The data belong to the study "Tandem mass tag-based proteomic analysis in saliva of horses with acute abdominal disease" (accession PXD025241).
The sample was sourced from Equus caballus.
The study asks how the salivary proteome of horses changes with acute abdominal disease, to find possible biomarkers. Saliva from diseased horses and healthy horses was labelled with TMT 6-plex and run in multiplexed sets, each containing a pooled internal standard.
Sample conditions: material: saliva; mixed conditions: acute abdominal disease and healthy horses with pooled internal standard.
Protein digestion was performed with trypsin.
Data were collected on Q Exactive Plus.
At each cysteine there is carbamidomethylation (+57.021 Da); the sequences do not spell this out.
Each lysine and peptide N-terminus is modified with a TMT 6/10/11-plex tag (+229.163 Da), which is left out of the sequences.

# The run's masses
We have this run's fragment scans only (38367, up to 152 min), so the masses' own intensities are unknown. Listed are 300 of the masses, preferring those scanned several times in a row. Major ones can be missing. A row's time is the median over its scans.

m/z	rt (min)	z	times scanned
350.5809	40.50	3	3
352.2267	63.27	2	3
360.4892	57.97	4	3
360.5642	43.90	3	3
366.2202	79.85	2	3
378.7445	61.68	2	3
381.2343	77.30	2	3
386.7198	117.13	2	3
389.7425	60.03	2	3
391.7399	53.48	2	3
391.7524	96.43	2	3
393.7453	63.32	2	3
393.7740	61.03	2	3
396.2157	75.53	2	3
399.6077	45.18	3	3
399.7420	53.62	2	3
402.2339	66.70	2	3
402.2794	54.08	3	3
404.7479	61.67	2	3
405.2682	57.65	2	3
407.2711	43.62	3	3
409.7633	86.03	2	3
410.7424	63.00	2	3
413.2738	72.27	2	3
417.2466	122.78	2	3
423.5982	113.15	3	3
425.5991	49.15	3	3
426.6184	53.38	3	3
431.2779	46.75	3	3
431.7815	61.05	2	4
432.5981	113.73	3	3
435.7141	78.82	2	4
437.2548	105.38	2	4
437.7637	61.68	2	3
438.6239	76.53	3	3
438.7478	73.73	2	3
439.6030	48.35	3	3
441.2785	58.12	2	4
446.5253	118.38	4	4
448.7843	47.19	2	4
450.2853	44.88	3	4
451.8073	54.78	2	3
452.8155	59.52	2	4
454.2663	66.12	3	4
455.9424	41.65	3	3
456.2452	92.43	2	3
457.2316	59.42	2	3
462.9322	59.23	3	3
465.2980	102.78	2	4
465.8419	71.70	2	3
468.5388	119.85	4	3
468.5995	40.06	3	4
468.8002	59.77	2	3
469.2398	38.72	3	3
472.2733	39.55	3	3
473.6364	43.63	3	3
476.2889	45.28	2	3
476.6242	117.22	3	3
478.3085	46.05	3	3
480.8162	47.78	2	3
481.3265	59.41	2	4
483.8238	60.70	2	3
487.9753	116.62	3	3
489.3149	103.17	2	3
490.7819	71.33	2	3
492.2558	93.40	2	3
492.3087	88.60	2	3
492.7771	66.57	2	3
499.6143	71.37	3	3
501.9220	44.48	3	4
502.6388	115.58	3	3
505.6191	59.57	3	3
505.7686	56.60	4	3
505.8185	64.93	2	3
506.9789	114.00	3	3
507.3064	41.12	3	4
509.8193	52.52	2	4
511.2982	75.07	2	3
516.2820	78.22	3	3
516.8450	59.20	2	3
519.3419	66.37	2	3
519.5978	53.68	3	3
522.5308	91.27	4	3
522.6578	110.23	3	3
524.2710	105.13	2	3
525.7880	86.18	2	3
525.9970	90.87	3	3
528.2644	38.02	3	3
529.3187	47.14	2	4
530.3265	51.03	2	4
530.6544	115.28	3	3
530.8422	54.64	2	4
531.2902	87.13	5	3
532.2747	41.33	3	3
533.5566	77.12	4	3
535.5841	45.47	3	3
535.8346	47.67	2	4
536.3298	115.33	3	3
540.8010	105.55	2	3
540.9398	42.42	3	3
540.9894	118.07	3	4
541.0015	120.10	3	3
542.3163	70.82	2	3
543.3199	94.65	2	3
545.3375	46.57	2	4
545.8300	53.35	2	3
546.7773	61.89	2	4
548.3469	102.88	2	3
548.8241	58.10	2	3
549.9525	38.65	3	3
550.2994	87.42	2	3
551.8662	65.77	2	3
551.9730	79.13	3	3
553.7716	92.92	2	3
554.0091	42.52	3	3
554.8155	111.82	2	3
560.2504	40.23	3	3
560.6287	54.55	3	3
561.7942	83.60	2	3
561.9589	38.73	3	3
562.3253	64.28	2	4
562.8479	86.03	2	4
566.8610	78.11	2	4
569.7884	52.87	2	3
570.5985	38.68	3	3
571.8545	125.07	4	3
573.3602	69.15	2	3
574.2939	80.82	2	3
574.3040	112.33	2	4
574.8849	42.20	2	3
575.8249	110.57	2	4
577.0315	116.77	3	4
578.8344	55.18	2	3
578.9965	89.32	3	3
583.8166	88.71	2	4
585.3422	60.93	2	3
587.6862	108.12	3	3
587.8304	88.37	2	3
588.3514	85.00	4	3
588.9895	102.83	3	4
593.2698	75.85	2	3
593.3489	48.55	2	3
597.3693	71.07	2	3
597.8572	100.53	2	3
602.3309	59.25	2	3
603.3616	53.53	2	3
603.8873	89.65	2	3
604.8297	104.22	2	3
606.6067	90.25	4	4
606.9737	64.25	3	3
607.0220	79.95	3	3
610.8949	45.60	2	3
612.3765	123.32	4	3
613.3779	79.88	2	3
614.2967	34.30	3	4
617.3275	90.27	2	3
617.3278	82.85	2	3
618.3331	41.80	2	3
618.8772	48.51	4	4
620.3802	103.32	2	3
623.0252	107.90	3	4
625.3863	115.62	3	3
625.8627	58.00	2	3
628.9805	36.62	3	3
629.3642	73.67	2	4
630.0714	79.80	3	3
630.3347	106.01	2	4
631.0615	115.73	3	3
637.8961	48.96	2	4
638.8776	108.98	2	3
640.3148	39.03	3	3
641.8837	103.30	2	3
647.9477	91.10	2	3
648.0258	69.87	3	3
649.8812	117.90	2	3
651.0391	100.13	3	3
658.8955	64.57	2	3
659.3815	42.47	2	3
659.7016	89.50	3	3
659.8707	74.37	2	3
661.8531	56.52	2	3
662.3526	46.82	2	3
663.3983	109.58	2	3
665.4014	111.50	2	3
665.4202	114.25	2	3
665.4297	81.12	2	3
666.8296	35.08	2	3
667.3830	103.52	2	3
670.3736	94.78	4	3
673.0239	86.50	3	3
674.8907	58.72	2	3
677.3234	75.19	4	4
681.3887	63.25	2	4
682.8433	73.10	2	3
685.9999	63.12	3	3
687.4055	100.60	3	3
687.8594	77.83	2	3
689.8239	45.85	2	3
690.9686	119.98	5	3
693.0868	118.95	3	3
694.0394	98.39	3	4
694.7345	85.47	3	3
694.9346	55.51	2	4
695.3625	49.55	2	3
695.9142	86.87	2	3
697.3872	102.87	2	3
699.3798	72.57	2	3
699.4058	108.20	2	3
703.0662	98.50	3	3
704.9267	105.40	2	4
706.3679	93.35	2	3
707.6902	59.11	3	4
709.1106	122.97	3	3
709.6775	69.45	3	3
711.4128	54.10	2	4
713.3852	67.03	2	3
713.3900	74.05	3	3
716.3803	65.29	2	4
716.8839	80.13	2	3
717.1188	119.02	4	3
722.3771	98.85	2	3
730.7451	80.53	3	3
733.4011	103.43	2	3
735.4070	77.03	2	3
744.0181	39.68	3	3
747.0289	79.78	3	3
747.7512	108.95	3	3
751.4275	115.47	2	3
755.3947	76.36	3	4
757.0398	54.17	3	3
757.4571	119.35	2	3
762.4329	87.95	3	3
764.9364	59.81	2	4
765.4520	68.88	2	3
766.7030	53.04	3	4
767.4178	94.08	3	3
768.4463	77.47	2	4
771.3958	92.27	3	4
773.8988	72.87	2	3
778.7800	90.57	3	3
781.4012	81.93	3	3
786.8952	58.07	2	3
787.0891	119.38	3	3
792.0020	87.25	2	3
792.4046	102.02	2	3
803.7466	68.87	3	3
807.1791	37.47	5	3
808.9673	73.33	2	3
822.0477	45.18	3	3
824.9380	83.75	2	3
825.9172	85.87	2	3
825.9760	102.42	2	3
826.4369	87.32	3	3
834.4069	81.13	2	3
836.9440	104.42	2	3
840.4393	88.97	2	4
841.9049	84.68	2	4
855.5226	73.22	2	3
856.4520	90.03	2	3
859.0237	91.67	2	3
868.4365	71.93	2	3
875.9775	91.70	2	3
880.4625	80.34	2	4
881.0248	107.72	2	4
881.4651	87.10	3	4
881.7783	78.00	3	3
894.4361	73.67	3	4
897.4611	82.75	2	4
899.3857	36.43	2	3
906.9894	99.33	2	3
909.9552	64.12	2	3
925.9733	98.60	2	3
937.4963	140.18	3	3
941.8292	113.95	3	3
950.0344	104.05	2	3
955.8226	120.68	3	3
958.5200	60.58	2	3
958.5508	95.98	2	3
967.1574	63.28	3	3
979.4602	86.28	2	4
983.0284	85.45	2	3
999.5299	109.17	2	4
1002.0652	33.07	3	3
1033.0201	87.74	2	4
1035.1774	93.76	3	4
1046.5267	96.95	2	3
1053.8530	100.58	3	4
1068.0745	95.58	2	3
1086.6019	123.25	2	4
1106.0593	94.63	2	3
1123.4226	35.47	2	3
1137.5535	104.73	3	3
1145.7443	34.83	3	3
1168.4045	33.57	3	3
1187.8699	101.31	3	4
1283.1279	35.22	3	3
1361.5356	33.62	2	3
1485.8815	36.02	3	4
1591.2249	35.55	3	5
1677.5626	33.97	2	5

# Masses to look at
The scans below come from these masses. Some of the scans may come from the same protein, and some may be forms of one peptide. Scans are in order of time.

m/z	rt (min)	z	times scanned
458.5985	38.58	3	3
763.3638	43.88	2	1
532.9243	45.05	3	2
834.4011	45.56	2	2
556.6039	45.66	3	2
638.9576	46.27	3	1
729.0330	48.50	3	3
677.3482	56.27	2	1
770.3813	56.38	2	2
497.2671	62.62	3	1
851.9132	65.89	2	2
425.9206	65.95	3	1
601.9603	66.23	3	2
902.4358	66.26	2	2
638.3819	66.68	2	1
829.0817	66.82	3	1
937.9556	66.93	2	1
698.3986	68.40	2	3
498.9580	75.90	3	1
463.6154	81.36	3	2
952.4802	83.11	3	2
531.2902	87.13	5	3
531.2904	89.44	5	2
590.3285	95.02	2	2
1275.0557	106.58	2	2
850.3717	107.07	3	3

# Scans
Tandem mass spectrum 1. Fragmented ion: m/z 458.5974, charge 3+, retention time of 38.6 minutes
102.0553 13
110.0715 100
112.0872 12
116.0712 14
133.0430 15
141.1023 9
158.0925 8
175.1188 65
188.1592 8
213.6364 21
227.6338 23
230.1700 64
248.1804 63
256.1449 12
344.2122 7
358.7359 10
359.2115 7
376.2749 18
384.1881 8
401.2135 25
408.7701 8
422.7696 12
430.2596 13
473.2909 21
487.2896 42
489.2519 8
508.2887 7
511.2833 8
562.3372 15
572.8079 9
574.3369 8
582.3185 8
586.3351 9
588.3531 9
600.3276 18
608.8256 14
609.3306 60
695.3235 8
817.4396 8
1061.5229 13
Top candidate: EKQEPER
ID confidence: 0.95
Source protein: Albumin (ALB, P35747)
Labelled peaks: 175.12: y1 | 230.17: cleaved tag | 487.29: b4^2 | 401.21: y3 | 600.33: b6^2 | 102.06: imm(E) | 422.77: b3^2 | 112.09: imm(R-NH3) | 358.74: b2^2 | 158.09: y1-NH3 | 384.19: y3-NH3 | 359.21: b1 | 508.29: y6^2

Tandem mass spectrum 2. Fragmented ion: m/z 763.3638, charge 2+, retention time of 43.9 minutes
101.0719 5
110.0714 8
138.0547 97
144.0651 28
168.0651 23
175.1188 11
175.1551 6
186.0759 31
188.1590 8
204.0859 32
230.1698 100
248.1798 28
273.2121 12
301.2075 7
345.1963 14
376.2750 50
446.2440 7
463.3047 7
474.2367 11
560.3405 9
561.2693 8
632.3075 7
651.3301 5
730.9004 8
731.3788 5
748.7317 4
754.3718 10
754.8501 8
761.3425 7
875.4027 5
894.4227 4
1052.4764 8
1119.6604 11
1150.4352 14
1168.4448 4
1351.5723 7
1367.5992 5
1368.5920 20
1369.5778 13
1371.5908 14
Top candidate: DESAENCDK
ID confidence: 0.99
Source protein: Albumin (ALB, P35747)
Labelled peaks: 230.17: cleaved tag | 376.28: y1 | 345.20: b1 | 1150.44: b8 | 474.24: b2 | 754.85: prec-NH3^2 | 561.27: b3 | 1052.48: y7 | 761.34: b5 | 446.24: a2 | 632.31: b4 | 875.40: b6 | 651.33: y3 | 894.42: y5

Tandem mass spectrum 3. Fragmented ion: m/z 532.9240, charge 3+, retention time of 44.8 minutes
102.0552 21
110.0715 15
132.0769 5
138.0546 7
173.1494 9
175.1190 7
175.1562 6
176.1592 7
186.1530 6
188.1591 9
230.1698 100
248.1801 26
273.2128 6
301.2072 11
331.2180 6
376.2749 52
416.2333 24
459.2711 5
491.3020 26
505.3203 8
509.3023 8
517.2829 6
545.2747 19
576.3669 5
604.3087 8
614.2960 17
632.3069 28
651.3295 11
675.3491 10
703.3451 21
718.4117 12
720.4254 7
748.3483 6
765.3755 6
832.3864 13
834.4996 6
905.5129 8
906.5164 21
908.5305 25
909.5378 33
Relative to scan 2, the neutral mass is about 71.04 Da heavier. Shared peaks include scan 2's y1 and y3. Shifted by that mass: that scan's b1 to 416.23 (b2 here), b2 to 545.27 (b3 here), b3 to 632.31 (b4 here), b4 to 703.35 (b5 here), b5 to 832.39 (b6 here).
Top candidate: ADESAENCDK
ID confidence: 0.99
Source protein: Albumin (ALB, P35747)
Labelled peaks: 230.17: cleaved tag | 376.27: y1 | 632.31: b4 | 491.30: y2 | 416.23: b2 | 102.06: imm(E) | 703.35: b5 | 545.27: b3 | 614.30: b4-H2O | 832.39: b6 | 301.21: b1 | 651.33: y3 | 675.35: a5 | 604.31: a4 | 273.21: a1 | 517.28: a3 | 765.38: y4 | 748.35: y4-NH3

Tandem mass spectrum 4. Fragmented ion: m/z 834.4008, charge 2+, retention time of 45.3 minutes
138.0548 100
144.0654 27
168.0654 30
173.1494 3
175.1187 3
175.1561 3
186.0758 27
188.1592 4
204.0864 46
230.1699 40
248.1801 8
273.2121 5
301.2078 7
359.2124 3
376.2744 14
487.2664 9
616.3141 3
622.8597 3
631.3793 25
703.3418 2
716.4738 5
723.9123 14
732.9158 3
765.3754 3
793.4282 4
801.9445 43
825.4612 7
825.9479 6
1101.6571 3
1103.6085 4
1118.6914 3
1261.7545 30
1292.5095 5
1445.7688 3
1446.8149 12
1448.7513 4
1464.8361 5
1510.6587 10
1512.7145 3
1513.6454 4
Relative to scan 3, the neutral mass is about 71.04 Da heavier. Recurring here: scan 3's b1, y1 and y4. Shifted by that mass: that scan's b2 to 487.27 (b3 here), b3 to 616.31 (b4 here), b4 to 703.34 (b5 here).
Top candidate: AADESAENCDK
ID confidence: 0.80
Source protein: Albumin (ALB, P35747), if the peptide is right
Labelled peaks: 230.17: cleaved tag | 376.27: y1 | 487.27: b3 | 301.21: b1 | 273.21: a1 | 1292.51: b10 | 765.38: y4 | 616.31: b4 | 703.34: b5

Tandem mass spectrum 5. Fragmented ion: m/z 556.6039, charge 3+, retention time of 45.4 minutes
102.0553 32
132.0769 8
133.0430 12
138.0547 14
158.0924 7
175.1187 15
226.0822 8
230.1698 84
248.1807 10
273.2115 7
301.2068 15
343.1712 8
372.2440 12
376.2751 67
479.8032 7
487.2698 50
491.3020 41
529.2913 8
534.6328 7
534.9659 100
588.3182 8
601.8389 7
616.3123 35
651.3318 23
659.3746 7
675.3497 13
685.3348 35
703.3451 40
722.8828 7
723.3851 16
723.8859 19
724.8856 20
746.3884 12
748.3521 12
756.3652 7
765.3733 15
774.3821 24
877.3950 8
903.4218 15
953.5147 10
Against scan 3, the neutral mass is about 71.04 Da heavier. Shared peaks include scan 3's b1, y1, y2, y3 and y4. Shifted by that mass: scan 3's b2 to 487.27 (b3 here), b3 to 616.31 (b4 here), b4 to 703.35 (b5 here), b5 to 774.38 (b6 here), b6 to 903.42 (b7 here).
Top candidate: AADESAENCDK
ID confidence: 0.99
Source protein: Albumin (ALB, P35747)
Labelled peaks: 230.17: cleaved tag | 376.28: y1 | 487.27: b3 | 491.30: y2 | 703.35: b5 | 685.33: b5-H2O | 616.31: b4 | 102.06: imm(E) | 774.38: b6 | 651.33: y3 | 301.21: b1 | 903.42: b7 | 765.37: y4 | 675.35: a5 | 372.24: b2 | 748.35: y4-NH3 | 133.04: imm(C(cam)) | 746.39: a6 | 588.32: a4 | 877.40: y5-NH3 | 273.21: a1 | 756.37: b6-H2O

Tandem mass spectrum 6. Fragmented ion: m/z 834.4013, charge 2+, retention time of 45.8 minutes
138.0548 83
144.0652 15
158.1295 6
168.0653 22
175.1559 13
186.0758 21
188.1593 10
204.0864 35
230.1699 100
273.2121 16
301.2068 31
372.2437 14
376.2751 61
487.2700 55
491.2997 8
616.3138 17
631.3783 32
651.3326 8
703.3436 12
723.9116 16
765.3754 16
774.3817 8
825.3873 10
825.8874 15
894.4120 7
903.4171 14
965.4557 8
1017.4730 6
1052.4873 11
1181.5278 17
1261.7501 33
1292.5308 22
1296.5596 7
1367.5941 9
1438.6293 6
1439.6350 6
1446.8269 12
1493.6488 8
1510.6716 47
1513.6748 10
The same neutral mass as scan 5, in a different charge state and at about the same time. Shared peaks include that scan's b4, b5, b6, b7, y1, y2, y3 and y4.
Top candidate: AADESAENCDK
ID confidence: 0.99
Source protein: Albumin (ALB, P35747)
Labelled peaks: 230.17: cleaved tag | 376.28: y1 | 487.27: b3 | 301.21: b1 | 1292.53: b10 | 616.31: b4 | 1181.53: y8 | 765.38: y4 | 273.21: a1 | 825.89: prec-NH3^2 | 372.24: b2 | 903.42: b7 | 703.34: b5 | 1052.49: y7 | 825.39: prec-H2O^2 | 1367.59: y10 | 774.38: b6 | 491.30: y2 | 651.33: y3 | 965.46: y6 | 894.41: y5 | 1296.56: y9 | 1017.47: b8

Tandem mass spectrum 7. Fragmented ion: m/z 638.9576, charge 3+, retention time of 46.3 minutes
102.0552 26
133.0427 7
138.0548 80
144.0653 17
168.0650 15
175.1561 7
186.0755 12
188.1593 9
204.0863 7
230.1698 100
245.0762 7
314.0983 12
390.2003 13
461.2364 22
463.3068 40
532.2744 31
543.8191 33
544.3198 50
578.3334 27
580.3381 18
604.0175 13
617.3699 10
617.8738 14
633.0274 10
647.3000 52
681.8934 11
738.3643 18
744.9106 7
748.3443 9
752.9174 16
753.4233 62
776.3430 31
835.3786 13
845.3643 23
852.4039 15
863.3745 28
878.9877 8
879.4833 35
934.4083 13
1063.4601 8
Top candidate: CAADESAENCDKS
ID confidence: 0.99
Source protein: Albumin (ALB, P35747)
Labelled peaks: 230.17: cleaved tag | 647.30: b4 | 463.31: y2 | 776.34: b5 | 532.27: b3 | 863.37: b6 | 578.33: y3 | 102.06: imm(E) | 845.36: b6-H2O | 461.24: b2 | 738.36: y4 | 852.40: y5 | 934.41: b7 | 835.38: y5-NH3 | 390.20: b1 | 748.34: a5 | 1063.46: b8 | 133.04: imm(C(cam))

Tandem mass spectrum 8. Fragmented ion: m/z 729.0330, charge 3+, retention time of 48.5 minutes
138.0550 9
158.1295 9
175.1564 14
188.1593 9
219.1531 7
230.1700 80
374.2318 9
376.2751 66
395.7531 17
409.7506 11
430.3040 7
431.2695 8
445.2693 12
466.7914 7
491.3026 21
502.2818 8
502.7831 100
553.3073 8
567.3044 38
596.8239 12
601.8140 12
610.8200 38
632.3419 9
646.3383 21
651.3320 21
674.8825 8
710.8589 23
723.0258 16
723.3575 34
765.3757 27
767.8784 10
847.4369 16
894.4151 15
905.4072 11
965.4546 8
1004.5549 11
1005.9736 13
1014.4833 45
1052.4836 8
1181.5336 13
Compared with scan 5, the neutral mass is about 517.29 Da heavier. Recurring here: scan 5's y1, y2, y3 and y4. Shifted by that mass: scan 5's b3 to 1004.55 (b5 here).
Top candidate: KCAADESAENCDK
ID confidence: 0.99
Source protein: Albumin (ALB, P35747)
Labelled peaks: 502.78: b5^2 | 230.17: cleaved tag | 376.28: y1 | 610.82: b7^2 | 567.30: b6^2 | 723.36: prec-NH3^3 | 765.38: y4 | 710.86: b9^2 | 646.34: b8^2 | 491.30: y2 | 651.33: y3 | 723.03: prec-H2O^3 | 894.42: y5 | 1181.53: y8 | 601.81: b7-H2O^2 | 445.27: b4^2 | 409.75: b3^2 | 1004.55: b5 | 905.41: b12^2 | 767.88: b10^2 | 374.23: b2^2 | 965.45: y6 | 1052.48: y7

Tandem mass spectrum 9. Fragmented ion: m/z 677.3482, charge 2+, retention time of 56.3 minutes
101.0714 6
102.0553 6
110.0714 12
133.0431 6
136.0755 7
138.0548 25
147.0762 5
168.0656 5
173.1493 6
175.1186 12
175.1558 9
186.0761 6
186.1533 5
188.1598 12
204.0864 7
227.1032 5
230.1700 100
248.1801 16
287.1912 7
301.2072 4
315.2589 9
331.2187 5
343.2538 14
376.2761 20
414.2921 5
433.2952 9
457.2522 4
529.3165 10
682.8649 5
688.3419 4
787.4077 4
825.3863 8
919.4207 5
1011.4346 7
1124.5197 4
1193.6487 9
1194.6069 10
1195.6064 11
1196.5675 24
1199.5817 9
Top candidate: LADCCEK
ID confidence: 0.95
Source protein: Albumin (ALB, P35747)
Labelled peaks: 230.17: cleaved tag | 376.28: y1 | 343.25: b1 | 529.32: b3 | 315.26: a1 | 825.39: y4 | 1011.43: y6 | 102.06: imm(E) | 133.04: imm(C(cam)) | 414.29: b2

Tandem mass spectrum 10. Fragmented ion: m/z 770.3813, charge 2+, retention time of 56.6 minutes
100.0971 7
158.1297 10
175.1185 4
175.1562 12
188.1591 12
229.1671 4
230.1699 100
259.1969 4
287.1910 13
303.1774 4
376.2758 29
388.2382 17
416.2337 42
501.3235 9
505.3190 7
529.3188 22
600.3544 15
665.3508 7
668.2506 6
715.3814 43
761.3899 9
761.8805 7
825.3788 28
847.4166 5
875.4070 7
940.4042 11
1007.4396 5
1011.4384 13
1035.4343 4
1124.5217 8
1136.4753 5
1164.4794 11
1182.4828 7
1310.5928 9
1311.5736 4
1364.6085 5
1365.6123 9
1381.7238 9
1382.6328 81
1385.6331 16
Against scan 9, the neutral mass is about 186.07 Da heavier. The peaks in common include that scan's y1, y4 and y6. Shifted by that mass: scan 9's b1 to 529.32 (b3 here), b2 to 600.35 (b4 here), b3 to 715.38 (b5 here).
Top candidate: GELADCCEK
ID confidence: 0.99
Source protein: Albumin (ALB, P35747)
Labelled peaks: 230.17: cleaved tag | 715.38: b5 | 416.23: b2 | 376.28: y1 | 825.38: y4 | 529.32: b3 | 388.24: a2 | 600.35: b4 | 1011.44: y6 | 287.19: b1 | 940.40: y5 | 1164.48: b8 | 501.32: a3 | 1124.52: y7 | 505.32: y2 | 665.35: y3 | 875.41: b6 | 847.42: a6 | 1035.43: b7 | 259.20: a1

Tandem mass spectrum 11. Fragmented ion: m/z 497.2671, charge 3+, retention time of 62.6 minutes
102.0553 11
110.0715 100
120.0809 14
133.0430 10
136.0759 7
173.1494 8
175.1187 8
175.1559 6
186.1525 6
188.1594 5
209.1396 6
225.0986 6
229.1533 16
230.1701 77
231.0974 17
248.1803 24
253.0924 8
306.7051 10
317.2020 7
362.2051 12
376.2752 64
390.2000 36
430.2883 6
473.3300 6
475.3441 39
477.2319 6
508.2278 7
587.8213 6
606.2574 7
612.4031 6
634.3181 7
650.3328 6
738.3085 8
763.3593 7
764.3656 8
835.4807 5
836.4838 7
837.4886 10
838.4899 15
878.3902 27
Top candidate: CPFEDHVK
ID confidence: 0.99
Source protein: Albumin (ALB, P35747)
Labelled peaks: 110.07: imm(H) | 230.17: cleaved tag | 376.28: y1 | 475.34: y2 | 390.20: b1 | 878.39: b5 | 120.08: imm(F) | 362.21: a1 | 102.06: imm(E) | 306.71: y3^2 | 133.04: imm(C(cam)) | 253.09: DH internal | 634.32: b3 | 763.36: b4 | 508.23: b6^2 | 225.10: DH-CO internal | 612.40: y3

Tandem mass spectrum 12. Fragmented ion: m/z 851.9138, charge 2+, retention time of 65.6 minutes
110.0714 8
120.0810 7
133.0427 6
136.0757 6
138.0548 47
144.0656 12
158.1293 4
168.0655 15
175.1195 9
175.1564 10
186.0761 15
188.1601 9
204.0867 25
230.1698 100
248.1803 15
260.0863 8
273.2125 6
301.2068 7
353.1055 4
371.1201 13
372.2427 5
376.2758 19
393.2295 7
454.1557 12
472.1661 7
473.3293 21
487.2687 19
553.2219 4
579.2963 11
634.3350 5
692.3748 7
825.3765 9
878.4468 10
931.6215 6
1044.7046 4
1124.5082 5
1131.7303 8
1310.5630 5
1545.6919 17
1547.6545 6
Against scan 10, this peptide measures about 163.07 Da heavier. Recurring here: scan 10's y1, y4 and y7. Shifted by that mass: that scan's b2 to 579.30 (b3 here), b3 to 692.37 (b4 here), b5 to 878.45 (b6 here).
Top candidate: YGELADCCEK
ID confidence: 0.70
Source protein: Albumin (ALB, P35747), if the peptide is right
Labelled peaks: 230.17: cleaved tag | 376.28: y1 | 579.30: b3 | 878.45: b6 | 825.38: y4 | 393.23: b1 | 692.37: b4 | 133.04: imm(C(cam)) | 136.08: imm(Y) | 1124.51: y7

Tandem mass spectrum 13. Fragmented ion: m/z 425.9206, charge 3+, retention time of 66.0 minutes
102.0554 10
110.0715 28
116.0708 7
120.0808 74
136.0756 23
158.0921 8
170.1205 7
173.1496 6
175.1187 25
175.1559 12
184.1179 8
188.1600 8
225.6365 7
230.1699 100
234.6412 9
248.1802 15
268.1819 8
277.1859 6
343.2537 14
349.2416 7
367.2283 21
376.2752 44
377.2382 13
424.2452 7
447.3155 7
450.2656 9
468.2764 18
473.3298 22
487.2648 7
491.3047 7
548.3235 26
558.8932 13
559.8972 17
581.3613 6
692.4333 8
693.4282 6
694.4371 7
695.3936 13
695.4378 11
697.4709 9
Top candidate: HTLFGDK
ID confidence: 0.99
Source protein: Albumin (ALB, P35747)
Labelled peaks: 230.17: cleaved tag | 120.08: imm(F) | 376.28: y1 | 110.07: imm(H) | 548.32: y3 | 367.23: b1 | 468.28: b2 | 695.39: y4 | 450.27: b2-H2O | 234.64: b2^2 | 184.12: b1^2 | 491.30: y2 | 225.64: b2-H2O^2 | 581.36: b3

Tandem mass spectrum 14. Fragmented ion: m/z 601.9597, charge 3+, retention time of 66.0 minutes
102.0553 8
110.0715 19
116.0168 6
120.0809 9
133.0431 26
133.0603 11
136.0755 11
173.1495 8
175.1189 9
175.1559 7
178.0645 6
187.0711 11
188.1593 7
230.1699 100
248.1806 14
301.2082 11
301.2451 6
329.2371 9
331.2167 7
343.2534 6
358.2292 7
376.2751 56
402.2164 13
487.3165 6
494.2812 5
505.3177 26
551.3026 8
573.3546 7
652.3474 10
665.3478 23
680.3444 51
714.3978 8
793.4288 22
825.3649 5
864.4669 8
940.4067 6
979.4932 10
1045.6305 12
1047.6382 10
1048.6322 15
Compared with scan 10, the neutral mass is about 264.11 Da heavier. The peaks in common include scan 10's y1, y2, y3 and y5. Moved by the same mass: that scan's b1 to 551.30 (b3 here), b2 to 680.34 (b4 here), b3 to 793.43 (b5 here), b4 to 864.47 (b6 here), b5 to 979.49 (b7 here).
Top candidate: TYGELADCCEK
ID confidence: 0.99
Source protein: Albumin (ALB, P35747)
Labelled peaks: 230.17: cleaved tag | 376.28: y1 | 680.34: b4 | 505.32: y2 | 133.04: imm(C(cam)) | 665.35: y3 | 793.43: b5 | 187.07: GE internal | 136.08: imm(Y) | 652.35: a4 | 979.49: b7 | 551.30: b3 | 102.06: imm(E) | 864.47: b6 | 331.22: b1 | 940.41: y5 | 494.28: b2

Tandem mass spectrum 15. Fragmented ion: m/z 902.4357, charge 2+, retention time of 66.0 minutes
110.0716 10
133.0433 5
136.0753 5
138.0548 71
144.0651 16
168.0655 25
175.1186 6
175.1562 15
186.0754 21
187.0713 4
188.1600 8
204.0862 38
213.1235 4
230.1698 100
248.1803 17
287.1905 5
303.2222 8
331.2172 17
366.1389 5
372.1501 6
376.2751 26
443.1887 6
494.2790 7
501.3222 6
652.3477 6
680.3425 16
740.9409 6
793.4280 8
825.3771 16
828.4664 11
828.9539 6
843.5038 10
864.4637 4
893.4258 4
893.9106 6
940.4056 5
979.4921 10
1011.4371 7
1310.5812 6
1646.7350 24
The same neutral mass as scan 14, at another charge and at about the same time. Shared peaks include that scan's b1, b2, b4, b5, b6, b7, y1 and y5.
Top candidate: TYGELADCCEK
ID confidence: 0.99
Source protein: Albumin (ALB, P35747)
Labelled peaks: 230.17: cleaved tag | 376.28: y1 | 331.22: b1 | 680.34: b4 | 825.38: y4 | 979.49: b7 | 303.22: a1 | 793.43: b5 | 1011.44: y6 | 494.28: b2 | 652.35: a4 | 1310.58: y9 | 940.41: y5 | 136.08: imm(Y) | 133.04: imm(C(cam)) | 864.46: b6 | 893.43: prec-H2O^2

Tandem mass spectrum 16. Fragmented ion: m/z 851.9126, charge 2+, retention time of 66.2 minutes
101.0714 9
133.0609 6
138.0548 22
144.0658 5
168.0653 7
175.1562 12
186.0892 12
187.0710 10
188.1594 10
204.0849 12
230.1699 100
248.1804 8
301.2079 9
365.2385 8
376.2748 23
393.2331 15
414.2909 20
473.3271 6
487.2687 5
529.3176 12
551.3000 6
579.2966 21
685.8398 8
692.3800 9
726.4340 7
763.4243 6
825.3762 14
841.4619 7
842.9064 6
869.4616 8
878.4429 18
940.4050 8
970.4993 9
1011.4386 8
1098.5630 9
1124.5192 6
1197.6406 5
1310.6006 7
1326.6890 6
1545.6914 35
Relative to scan 15, this peptide measures about 101.05 Da lighter. Shared peaks include that scan's y1, y4, y5, y6 and y9. Moved by the same mass: scan 15's b2 to 393.23 (b1 here), b4 to 579.30 (b3 here), b5 to 692.38 (b4 here), b6 to 763.42 (b5 here), b7 to 878.44 (b6 here).
Top candidate: YGELADCCEK
ID confidence: 0.99
Source protein: Albumin (ALB, P35747)
Labelled peaks: 230.17: cleaved tag | 376.27: y1 | 579.30: b3 | 878.44: b6 | 393.23: b1 | 825.38: y4 | 692.38: b4 | 1011.44: y6 | 365.24: a1 | 940.41: y5 | 1310.60: y9 | 763.42: b5 | 842.91: prec-H2O^2 | 1124.52: y7 | 551.30: a3

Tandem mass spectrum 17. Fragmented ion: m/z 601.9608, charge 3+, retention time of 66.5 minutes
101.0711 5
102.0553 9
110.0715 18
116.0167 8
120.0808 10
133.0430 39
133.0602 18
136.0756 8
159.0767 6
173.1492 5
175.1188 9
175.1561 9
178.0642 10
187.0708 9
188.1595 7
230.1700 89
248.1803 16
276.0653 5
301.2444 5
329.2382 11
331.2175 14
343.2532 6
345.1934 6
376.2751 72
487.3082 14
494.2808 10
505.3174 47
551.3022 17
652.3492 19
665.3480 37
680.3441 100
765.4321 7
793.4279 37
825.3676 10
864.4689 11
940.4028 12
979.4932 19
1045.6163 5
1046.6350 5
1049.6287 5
Same precursor as scan 14. Recurring here: scan 14's b4, b5, b6, b7, y1, y2, y3 and y5.
Top candidate: TYGELADCCEK
ID confidence: 0.99
Source protein: Albumin (ALB, P35747)
Labelled peaks: 680.34: b4 | 230.17: cleaved tag | 376.28: y1 | 505.32: y2 | 133.04: imm(C(cam)) | 665.35: y3 | 793.43: b5 | 652.35: a4 | 979.49: b7 | 551.30: b3 | 331.22: b1 | 487.31: y2-H2O | 940.40: y5 | 864.47: b6 | 494.28: b2 | 102.06: imm(E) | 187.07: GE internal | 136.08: imm(Y) | 765.43: a5 | 159.08: GE-CO internal | 276.07: DC internal

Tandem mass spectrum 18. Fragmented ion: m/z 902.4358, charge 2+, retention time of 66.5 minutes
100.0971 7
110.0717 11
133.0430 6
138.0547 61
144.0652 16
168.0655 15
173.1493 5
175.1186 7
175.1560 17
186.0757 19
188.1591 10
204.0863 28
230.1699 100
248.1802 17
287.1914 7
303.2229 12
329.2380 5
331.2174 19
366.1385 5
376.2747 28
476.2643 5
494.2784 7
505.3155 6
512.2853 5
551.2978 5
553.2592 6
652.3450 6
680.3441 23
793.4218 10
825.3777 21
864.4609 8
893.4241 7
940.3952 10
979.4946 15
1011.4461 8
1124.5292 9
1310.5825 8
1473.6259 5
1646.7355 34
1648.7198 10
The same precursor as scan 15. Recurring here: scan 15's b5, b6, b7, y1, y4, y5, y6 and y9.
Top candidate: TYGELADCCEK
ID confidence: 0.99
Source protein: Albumin (ALB, P35747)
Labelled peaks: 230.17: cleaved tag | 376.27: y1 | 680.34: b4 | 825.38: y4 | 331.22: b1 | 979.49: b7 | 303.22: a1 | 793.42: b5 | 940.40: y5 | 1124.53: y7 | 1011.45: y6 | 864.46: b6 | 1310.58: y9 | 893.42: prec-H2O^2 | 494.28: b2 | 133.04: imm(C(cam)) | 652.35: a4 | 505.32: y2 | 1473.63: y10 | 551.30: b3 | 476.26: b2-H2O

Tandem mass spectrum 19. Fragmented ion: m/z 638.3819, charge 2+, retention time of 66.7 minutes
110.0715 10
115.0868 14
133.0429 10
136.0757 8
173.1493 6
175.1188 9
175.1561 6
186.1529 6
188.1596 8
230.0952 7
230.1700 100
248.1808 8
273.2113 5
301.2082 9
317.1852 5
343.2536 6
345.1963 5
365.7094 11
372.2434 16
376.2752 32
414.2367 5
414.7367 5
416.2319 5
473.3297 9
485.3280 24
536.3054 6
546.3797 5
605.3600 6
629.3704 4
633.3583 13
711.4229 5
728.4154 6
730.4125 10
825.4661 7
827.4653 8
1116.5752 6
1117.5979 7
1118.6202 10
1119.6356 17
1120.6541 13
Top candidate: DIALPCK isolated at M+1
ID confidence: 0.30
Alternatives: HTLFGDK, 0.15
More than one peptide fits the precursor and some of the fragments.
Labelled peaks for the leading candidate: 230.17: cleaved tag | 376.28: y1 | 633.36: y3 | 133.04: imm(C(cam)) | 536.31: y2 | 345.20: b1 | 629.37: prec-NH3^2

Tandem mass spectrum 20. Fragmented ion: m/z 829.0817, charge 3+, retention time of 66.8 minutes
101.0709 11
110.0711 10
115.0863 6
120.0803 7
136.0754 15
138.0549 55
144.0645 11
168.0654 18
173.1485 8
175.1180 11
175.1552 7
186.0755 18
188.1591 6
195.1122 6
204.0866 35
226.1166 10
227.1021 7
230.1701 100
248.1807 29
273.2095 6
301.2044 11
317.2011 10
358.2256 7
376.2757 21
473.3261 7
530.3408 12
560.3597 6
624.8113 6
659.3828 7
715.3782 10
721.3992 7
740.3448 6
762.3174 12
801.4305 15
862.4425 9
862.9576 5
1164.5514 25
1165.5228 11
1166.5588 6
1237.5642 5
Top candidate: CGAEDKEACFAEEGPK
ID confidence: 0.99
Source protein: a variant or close relative of Albumin (ALB, P35747)
Labelled peaks: 376.28: y1 | 530.34: y3 | 762.32: b5 | 862.44: y11^2 | 473.33: y2 | 120.08: imm(F) | 659.38: y4 | 740.34: b9^2 | 624.81: b7^2 | 1166.56: y8

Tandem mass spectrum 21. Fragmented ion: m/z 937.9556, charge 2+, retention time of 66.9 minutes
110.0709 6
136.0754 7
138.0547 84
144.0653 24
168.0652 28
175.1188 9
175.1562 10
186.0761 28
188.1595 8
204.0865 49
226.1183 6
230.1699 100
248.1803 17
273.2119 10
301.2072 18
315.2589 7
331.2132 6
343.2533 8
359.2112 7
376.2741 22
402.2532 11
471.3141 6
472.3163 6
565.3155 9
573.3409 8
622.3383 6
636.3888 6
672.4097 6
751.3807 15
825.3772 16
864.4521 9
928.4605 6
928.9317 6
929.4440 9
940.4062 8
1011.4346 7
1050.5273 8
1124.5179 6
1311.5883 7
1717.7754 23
Relative to scan 17, this peptide measures about 71.04 Da heavier. The peaks in common include that scan's y1 and y5. Shifted by that mass: scan 17's b1 to 402.25 (b2 here), b2 to 565.32 (b3 here), b3 to 622.34 (b4 here), b4 to 751.38 (b5 here), b7 to 1050.53 (b8 here).
Top candidate: ATYGELADCCEK
ID confidence: 0.99
Source protein: Albumin (ALB, P35747)
Labelled peaks: 230.17: cleaved tag | 376.27: y1 | 301.21: b1 | 825.38: y4 | 751.38: b5 | 402.25: b2 | 273.21: a1 | 929.44: prec-NH3^2 | 565.32: b3 | 1050.53: b8 | 940.41: y5 | 136.08: imm(Y) | 1011.43: y6 | 622.34: b4 | 1124.52: y7

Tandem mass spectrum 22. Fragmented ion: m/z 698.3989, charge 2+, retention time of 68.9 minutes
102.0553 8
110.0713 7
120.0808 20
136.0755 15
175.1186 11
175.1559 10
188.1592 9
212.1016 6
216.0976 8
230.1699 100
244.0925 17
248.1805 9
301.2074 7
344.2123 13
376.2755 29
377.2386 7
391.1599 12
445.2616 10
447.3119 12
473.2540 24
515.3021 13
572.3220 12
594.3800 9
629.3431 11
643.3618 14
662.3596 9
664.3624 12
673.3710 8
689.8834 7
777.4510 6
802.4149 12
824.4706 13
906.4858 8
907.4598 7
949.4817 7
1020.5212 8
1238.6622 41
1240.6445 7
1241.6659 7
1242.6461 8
Top candidate: NEVTEFAK
ID confidence: 0.99
Source protein: Albumin (ALB, P35747)
Labelled peaks: 230.17: cleaved tag | 376.28: y1 | 473.25: b2 | 120.08: imm(F) | 824.47: y5 | 344.21: b1 | 802.41: b5 | 572.32: b3 | 447.31: y2 | 445.26: a2 | 594.38: y3 | 1020.52: b7 | 673.37: b4 | 102.06: imm(E) | 689.88: prec-NH3^2 | 949.48: b6

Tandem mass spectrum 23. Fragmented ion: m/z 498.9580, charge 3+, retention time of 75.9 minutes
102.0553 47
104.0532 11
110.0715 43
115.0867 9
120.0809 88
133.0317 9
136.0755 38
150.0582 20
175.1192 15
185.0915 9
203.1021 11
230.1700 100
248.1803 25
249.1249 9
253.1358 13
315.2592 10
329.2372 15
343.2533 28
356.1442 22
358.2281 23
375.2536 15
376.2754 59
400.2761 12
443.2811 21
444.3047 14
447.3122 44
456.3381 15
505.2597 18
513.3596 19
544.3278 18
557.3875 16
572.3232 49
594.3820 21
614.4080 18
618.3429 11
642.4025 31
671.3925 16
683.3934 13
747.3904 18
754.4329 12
Against scan 22, the neutral mass is about 99.07 Da heavier. Recurring here: scan 22's y1, y2 and y3. Shifted by that mass: that scan's b1 to 443.28 (b2 here), b2 to 572.32 (b3 here), b3 to 671.39 (b4 here).
Top candidate: VNEVTEFAK
ID confidence: 0.99
Source protein: Albumin (ALB, P35747)
Labelled peaks: 230.17: cleaved tag | 120.08: imm(F) | 376.28: y1 | 572.32: b3 | 102.06: imm(E) | 447.31: y2 | 594.38: y3 | 443.28: b2 | 544.33: a3 | 671.39: b4 | 329.24: b1 | 754.43: b5-H2O

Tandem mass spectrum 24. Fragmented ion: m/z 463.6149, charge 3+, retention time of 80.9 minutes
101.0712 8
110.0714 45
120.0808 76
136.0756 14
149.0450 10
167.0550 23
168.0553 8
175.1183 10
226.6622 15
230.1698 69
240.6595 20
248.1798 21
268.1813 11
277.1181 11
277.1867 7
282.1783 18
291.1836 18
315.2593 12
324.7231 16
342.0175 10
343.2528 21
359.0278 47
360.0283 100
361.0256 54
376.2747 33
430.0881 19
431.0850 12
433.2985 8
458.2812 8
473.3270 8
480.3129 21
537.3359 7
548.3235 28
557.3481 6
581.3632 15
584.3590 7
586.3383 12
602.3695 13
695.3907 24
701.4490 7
Relative to scan 13, this peptide measures about 113.08 Da heavier. Shared peaks include scan 13's y1, y3 and y4. Moved by the same mass, divided by the ion's charge: scan 13's b1 to 480.31 (b2 here), b1^2 to 240.66 (b2^2 here), b2 to 581.36 (b3 here), b2^2 to 291.18 (b3^2 here).
Top candidate: LHTLFGDK
ID confidence: 0.98
Source protein: Albumin (ALB, P35747)
Labelled peaks: 120.08: imm(F) | 230.17: cleaved tag | 110.07: imm(H) | 376.27: y1 | 548.32: y3 | 695.39: y4 | 480.31: b2 | 343.25: b1 | 240.66: b2^2 | 282.18: b3-H2O^2 | 291.18: b3^2 | 581.36: b3 | 315.26: a1

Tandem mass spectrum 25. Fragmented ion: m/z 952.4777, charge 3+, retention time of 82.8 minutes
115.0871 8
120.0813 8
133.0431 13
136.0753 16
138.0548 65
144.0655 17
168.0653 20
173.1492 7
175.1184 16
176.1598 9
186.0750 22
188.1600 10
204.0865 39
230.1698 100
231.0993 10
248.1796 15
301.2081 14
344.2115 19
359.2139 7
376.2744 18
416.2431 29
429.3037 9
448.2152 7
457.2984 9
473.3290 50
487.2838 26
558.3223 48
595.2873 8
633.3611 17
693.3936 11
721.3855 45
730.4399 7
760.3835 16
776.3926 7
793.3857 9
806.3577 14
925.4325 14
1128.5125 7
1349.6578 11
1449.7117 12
Top candidate: ADFTECCPADDKAGCLIPK
ID confidence: 0.90
Source protein: a variant or close relative of Albumin (ALB, P35747)
Labelled peaks: 230.17: cleaved tag | 473.33: y2 | 376.27: y1 | 301.21: b1 | 133.04: imm(C(cam)) | 793.39: b5 | 120.08: imm(F) | 730.44: y9^2

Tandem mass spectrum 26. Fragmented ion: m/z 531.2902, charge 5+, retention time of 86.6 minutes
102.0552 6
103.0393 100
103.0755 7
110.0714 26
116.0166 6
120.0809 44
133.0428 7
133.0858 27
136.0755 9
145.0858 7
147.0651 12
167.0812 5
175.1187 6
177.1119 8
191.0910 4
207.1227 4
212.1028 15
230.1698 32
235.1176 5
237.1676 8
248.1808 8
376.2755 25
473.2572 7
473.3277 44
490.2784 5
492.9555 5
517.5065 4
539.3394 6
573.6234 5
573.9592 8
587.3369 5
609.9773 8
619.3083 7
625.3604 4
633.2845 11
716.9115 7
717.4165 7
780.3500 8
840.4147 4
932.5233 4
Top candidate: NECFLTHKDDHPNLPK
ID confidence: 0.99
Source protein: Albumin (ALB, P35747)
Labelled peaks: 473.33: y2 | 120.08: imm(F) | 230.17: cleaved tag | 110.07: imm(H) | 376.28: y1 | 633.28: b3 | 780.35: b4 | 237.17: y2^2 | 573.96: b10^3 13C | 133.04: imm(C(cam)) | 473.26: b2 | 619.31: b11^3 | 102.06: imm(E) | 573.62: b10^3 | 587.34: y11^3

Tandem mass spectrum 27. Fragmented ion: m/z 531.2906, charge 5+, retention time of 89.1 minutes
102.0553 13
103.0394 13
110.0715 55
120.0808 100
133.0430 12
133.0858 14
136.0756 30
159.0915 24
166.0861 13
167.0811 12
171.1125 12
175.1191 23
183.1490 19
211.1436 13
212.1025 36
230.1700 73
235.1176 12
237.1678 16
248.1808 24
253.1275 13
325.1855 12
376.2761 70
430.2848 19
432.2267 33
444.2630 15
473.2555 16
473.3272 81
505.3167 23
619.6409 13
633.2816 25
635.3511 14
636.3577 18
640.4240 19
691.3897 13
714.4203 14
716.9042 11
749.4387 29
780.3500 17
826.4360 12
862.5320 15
The same precursor as scan 26, but 2 min later. Recurring here: scan 26's b2, b3, b4, y1, y2 and y2^2.
Top candidate: NECFLTHKDDHPNLPK
ID confidence: 0.90
Source protein: Albumin (ALB, P35747)
Labelled peaks: 120.08: imm(F) | 473.33: y2 | 230.17: cleaved tag | 376.28: y1 | 110.07: imm(H) | 633.28: b3 | 780.35: b4 | 237.17: y2^2 | 473.26: b2 | 102.06: imm(E) | 325.19: PNL internal | 133.04: imm(C(cam))

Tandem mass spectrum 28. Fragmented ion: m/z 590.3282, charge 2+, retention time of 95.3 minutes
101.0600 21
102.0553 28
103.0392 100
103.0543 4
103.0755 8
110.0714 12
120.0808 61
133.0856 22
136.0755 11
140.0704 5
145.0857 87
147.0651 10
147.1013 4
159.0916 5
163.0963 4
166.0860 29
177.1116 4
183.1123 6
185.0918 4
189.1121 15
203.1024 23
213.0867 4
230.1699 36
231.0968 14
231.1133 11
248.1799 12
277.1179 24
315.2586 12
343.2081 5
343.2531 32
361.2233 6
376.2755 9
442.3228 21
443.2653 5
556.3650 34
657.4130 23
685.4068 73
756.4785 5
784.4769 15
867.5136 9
Top candidate: LVNEVTEF
ID confidence: 0.99
Source protein: Albumin (ALB, P35747)
Labelled peaks: 685.41: b4 | 120.08: imm(F) | 230.17: cleaved tag | 556.37: b3 | 343.25: b1 | 166.09: y1 | 102.06: imm(E) | 277.12: y2-H2O | 657.41: a4 | 442.32: b2 | 784.48: b5 | 315.26: a1 | 867.51: b6-H2O | 756.48: a5

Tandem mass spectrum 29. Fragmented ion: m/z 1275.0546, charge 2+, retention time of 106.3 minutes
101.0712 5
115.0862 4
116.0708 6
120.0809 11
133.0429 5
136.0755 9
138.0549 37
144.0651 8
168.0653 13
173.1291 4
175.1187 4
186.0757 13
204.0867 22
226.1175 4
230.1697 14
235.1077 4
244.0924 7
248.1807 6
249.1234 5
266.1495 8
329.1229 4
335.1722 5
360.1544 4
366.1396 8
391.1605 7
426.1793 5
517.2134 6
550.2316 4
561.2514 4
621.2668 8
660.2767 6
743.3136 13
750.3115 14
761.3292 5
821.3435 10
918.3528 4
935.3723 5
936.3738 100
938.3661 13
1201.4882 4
Top candidate: CCAEADPPACYATVFDQFTP
ID confidence: 0.90
Source protein: a variant or close relative of Albumin (ALB, P35747)
Labelled peaks: 936.37: b6 | 750.31: b4 | 230.17: cleaved tag | 120.08: imm(F) | 821.34: b5 | 136.08: imm(Y) | 266.15: PPA internal | 621.27: b3 | 391.16: FDQ internal | 116.07: y1 | 660.28: PPACYA internal | 133.04: imm(C(cam)) | 426.18: PPAC internal | 101.07: imm(Q) | 550.23: b2

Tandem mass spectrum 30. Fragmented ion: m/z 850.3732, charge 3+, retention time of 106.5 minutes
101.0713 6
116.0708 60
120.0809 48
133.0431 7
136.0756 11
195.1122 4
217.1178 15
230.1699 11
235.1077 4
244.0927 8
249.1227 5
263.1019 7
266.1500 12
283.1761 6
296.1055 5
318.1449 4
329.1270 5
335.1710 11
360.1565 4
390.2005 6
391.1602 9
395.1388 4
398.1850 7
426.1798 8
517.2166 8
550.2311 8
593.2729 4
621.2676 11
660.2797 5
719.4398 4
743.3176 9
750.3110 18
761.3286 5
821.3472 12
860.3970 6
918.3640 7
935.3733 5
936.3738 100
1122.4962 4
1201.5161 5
Same neutral mass as scan 29, in a different charge state and at about the same time. The peaks in common include that scan's b2, b3, b4, b5, b6 and y1.
Top candidate: CCAEADPPACYATVFDQFTP
ID confidence: 0.90
Source protein: a variant or close relative of Albumin (ALB, P35747)
Labelled peaks: 936.37: b6 | 116.07: y1 | 120.08: imm(F) | 750.31: b4 | 217.12: y2 | 821.35: b5 | 266.15: PPA internal | 136.08: imm(Y) | 230.17: cleaved tag | 621.27: b3 | 391.16: FDQ internal | 426.18: PPAC internal | 244.09: DQ internal | 550.23: b2 | 918.36: b6-H2O | 263.10: FD internal | 133.04: imm(C(cam)) | 390.20: b1 | 101.07: imm(Q) | 249.12: FT internal | 660.28: PPACYA internal | 1201.52: b9 | 329.13: PAC internal | 593.27: a3 | 195.11: PP internal | 395.14: ACY internal | 235.11: YA internal

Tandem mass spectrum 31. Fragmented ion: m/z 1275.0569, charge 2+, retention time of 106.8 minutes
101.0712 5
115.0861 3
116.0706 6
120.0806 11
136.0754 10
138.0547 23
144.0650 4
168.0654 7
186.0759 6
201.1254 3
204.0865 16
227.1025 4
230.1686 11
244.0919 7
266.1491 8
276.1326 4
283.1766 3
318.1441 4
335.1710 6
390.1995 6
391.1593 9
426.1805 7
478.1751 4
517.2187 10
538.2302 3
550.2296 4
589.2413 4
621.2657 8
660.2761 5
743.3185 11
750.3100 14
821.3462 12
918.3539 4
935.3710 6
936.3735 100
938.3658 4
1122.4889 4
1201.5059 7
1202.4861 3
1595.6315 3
Same neutral mass as scan 30, at another charge and at about the same time. The peaks in common include that scan's b1, b2, b3, b4, b5, b6, b9 and y1.
Top candidate: CCAEADPPACYATVFDQFTP
ID confidence: 0.90
Source protein: a variant or close relative of Albumin (ALB, P35747)
Labelled peaks: 936.37: b6 | 750.31: b4 | 821.35: b5 | 120.08: imm(F) | 230.17: cleaved tag | 136.08: imm(Y) | 391.16: FDQ internal | 621.27: b3 | 266.15: PPA internal | 1201.51: b9 | 244.09: DQ internal | 426.18: PPAC internal | 390.20: b1 | 116.07: y1 | 101.07: imm(Q) | 660.28: PPACYA internal | 918.35: b6-H2O | 589.24: PPACY internal | 276.13: QF internal | 550.23: b2 | 1595.63: b12 | 538.23: FDQF internal

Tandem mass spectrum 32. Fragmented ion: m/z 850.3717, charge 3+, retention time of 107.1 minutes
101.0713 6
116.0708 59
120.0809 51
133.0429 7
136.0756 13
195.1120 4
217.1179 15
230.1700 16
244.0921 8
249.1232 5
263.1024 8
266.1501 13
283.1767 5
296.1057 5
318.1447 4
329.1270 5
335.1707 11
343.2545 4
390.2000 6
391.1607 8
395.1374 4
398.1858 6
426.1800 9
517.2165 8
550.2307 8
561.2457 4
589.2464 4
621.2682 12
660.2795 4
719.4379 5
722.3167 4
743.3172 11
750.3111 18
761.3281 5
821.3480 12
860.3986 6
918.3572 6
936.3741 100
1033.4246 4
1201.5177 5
The same neutral mass as scan 29, in a different charge state. The peaks in common include scan 29's b2, b3, b4, b5, b6 and y1.
Top candidate: CCAEADPPACYATVFDQFTP
ID confidence: 0.99
Source protein: a variant or close relative of Albumin (ALB, P35747)
Labelled peaks: 936.37: b6 | 116.07: y1 | 120.08: imm(F) | 750.31: b4 | 230.17: cleaved tag | 217.12: y2 | 136.08: imm(Y) | 266.15: PPA internal | 821.35: b5 | 621.27: b3 | 426.18: PPAC internal | 550.23: b2 | 244.09: DQ internal | 391.16: FDQ internal | 263.10: FD internal | 133.04: imm(C(cam)) | 101.07: imm(Q) | 918.36: b6-H2O | 390.20: b1 | 249.12: FT internal | 329.13: PAC internal | 1201.52: b9 | 722.32: a4 | 660.28: PPACYA internal | 1033.42: b7 | 589.25: PPACY internal | 195.11: PP internal | 395.14: ACY internal

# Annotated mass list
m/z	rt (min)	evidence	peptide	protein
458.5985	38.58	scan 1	EKQEPER	ALB
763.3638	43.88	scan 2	DESAENCDK	ALB
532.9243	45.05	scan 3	ADESAENCDK	ALB
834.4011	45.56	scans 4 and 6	AADESAENCDK	ALB
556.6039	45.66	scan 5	AADESAENCDK	ALB
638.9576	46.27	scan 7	CAADESAENCDKS	ALB
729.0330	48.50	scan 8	KCAADESAENCDK	ALB
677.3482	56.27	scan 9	LADCCEK	ALB
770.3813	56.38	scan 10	GELADCCEK	ALB
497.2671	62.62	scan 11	CPFEDHVK	ALB
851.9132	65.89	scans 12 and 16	YGELADCCEK	ALB
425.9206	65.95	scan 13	HTLFGDK	ALB
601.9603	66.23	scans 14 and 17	TYGELADCCEK	ALB
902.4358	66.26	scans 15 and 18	TYGELADCCEK	ALB
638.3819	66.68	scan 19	DIALPCK isolated at M+1 (only a guess)	-
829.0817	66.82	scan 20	CGAEDKEACFAEEGPK	a variant or close relative of ALB
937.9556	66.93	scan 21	ATYGELADCCEK	ALB
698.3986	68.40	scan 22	NEVTEFAK	ALB
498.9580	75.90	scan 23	VNEVTEFAK	ALB
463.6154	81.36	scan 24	LHTLFGDK	ALB
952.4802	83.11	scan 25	ADFTECCPADDKAGCLIPK	a variant or close relative of ALB
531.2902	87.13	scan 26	NECFLTHKDDHPNLPK	ALB
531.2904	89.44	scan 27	NECFLTHKDDHPNLPK	ALB
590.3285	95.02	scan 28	LVNEVTEF	ALB
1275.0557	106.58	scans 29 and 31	CCAEADPPACYATVFDQFTP	a variant or close relative of ALB
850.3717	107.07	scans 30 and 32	CCAEADPPACYATVFDQFTP	a variant or close relative of ALB

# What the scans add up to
- Scans 1, 2, 3, 5, 6, 7, 8, 9, 10, 11, 13, 14, 15, 16, 17, 18, 20, 21, 22, 23, 24, 25, 26, 27, 28, 29, 30, 31 and 32: 21 peptides of Albumin (ALB, P35747) or of its close relatives. Scans 4 and 12 may belong here too.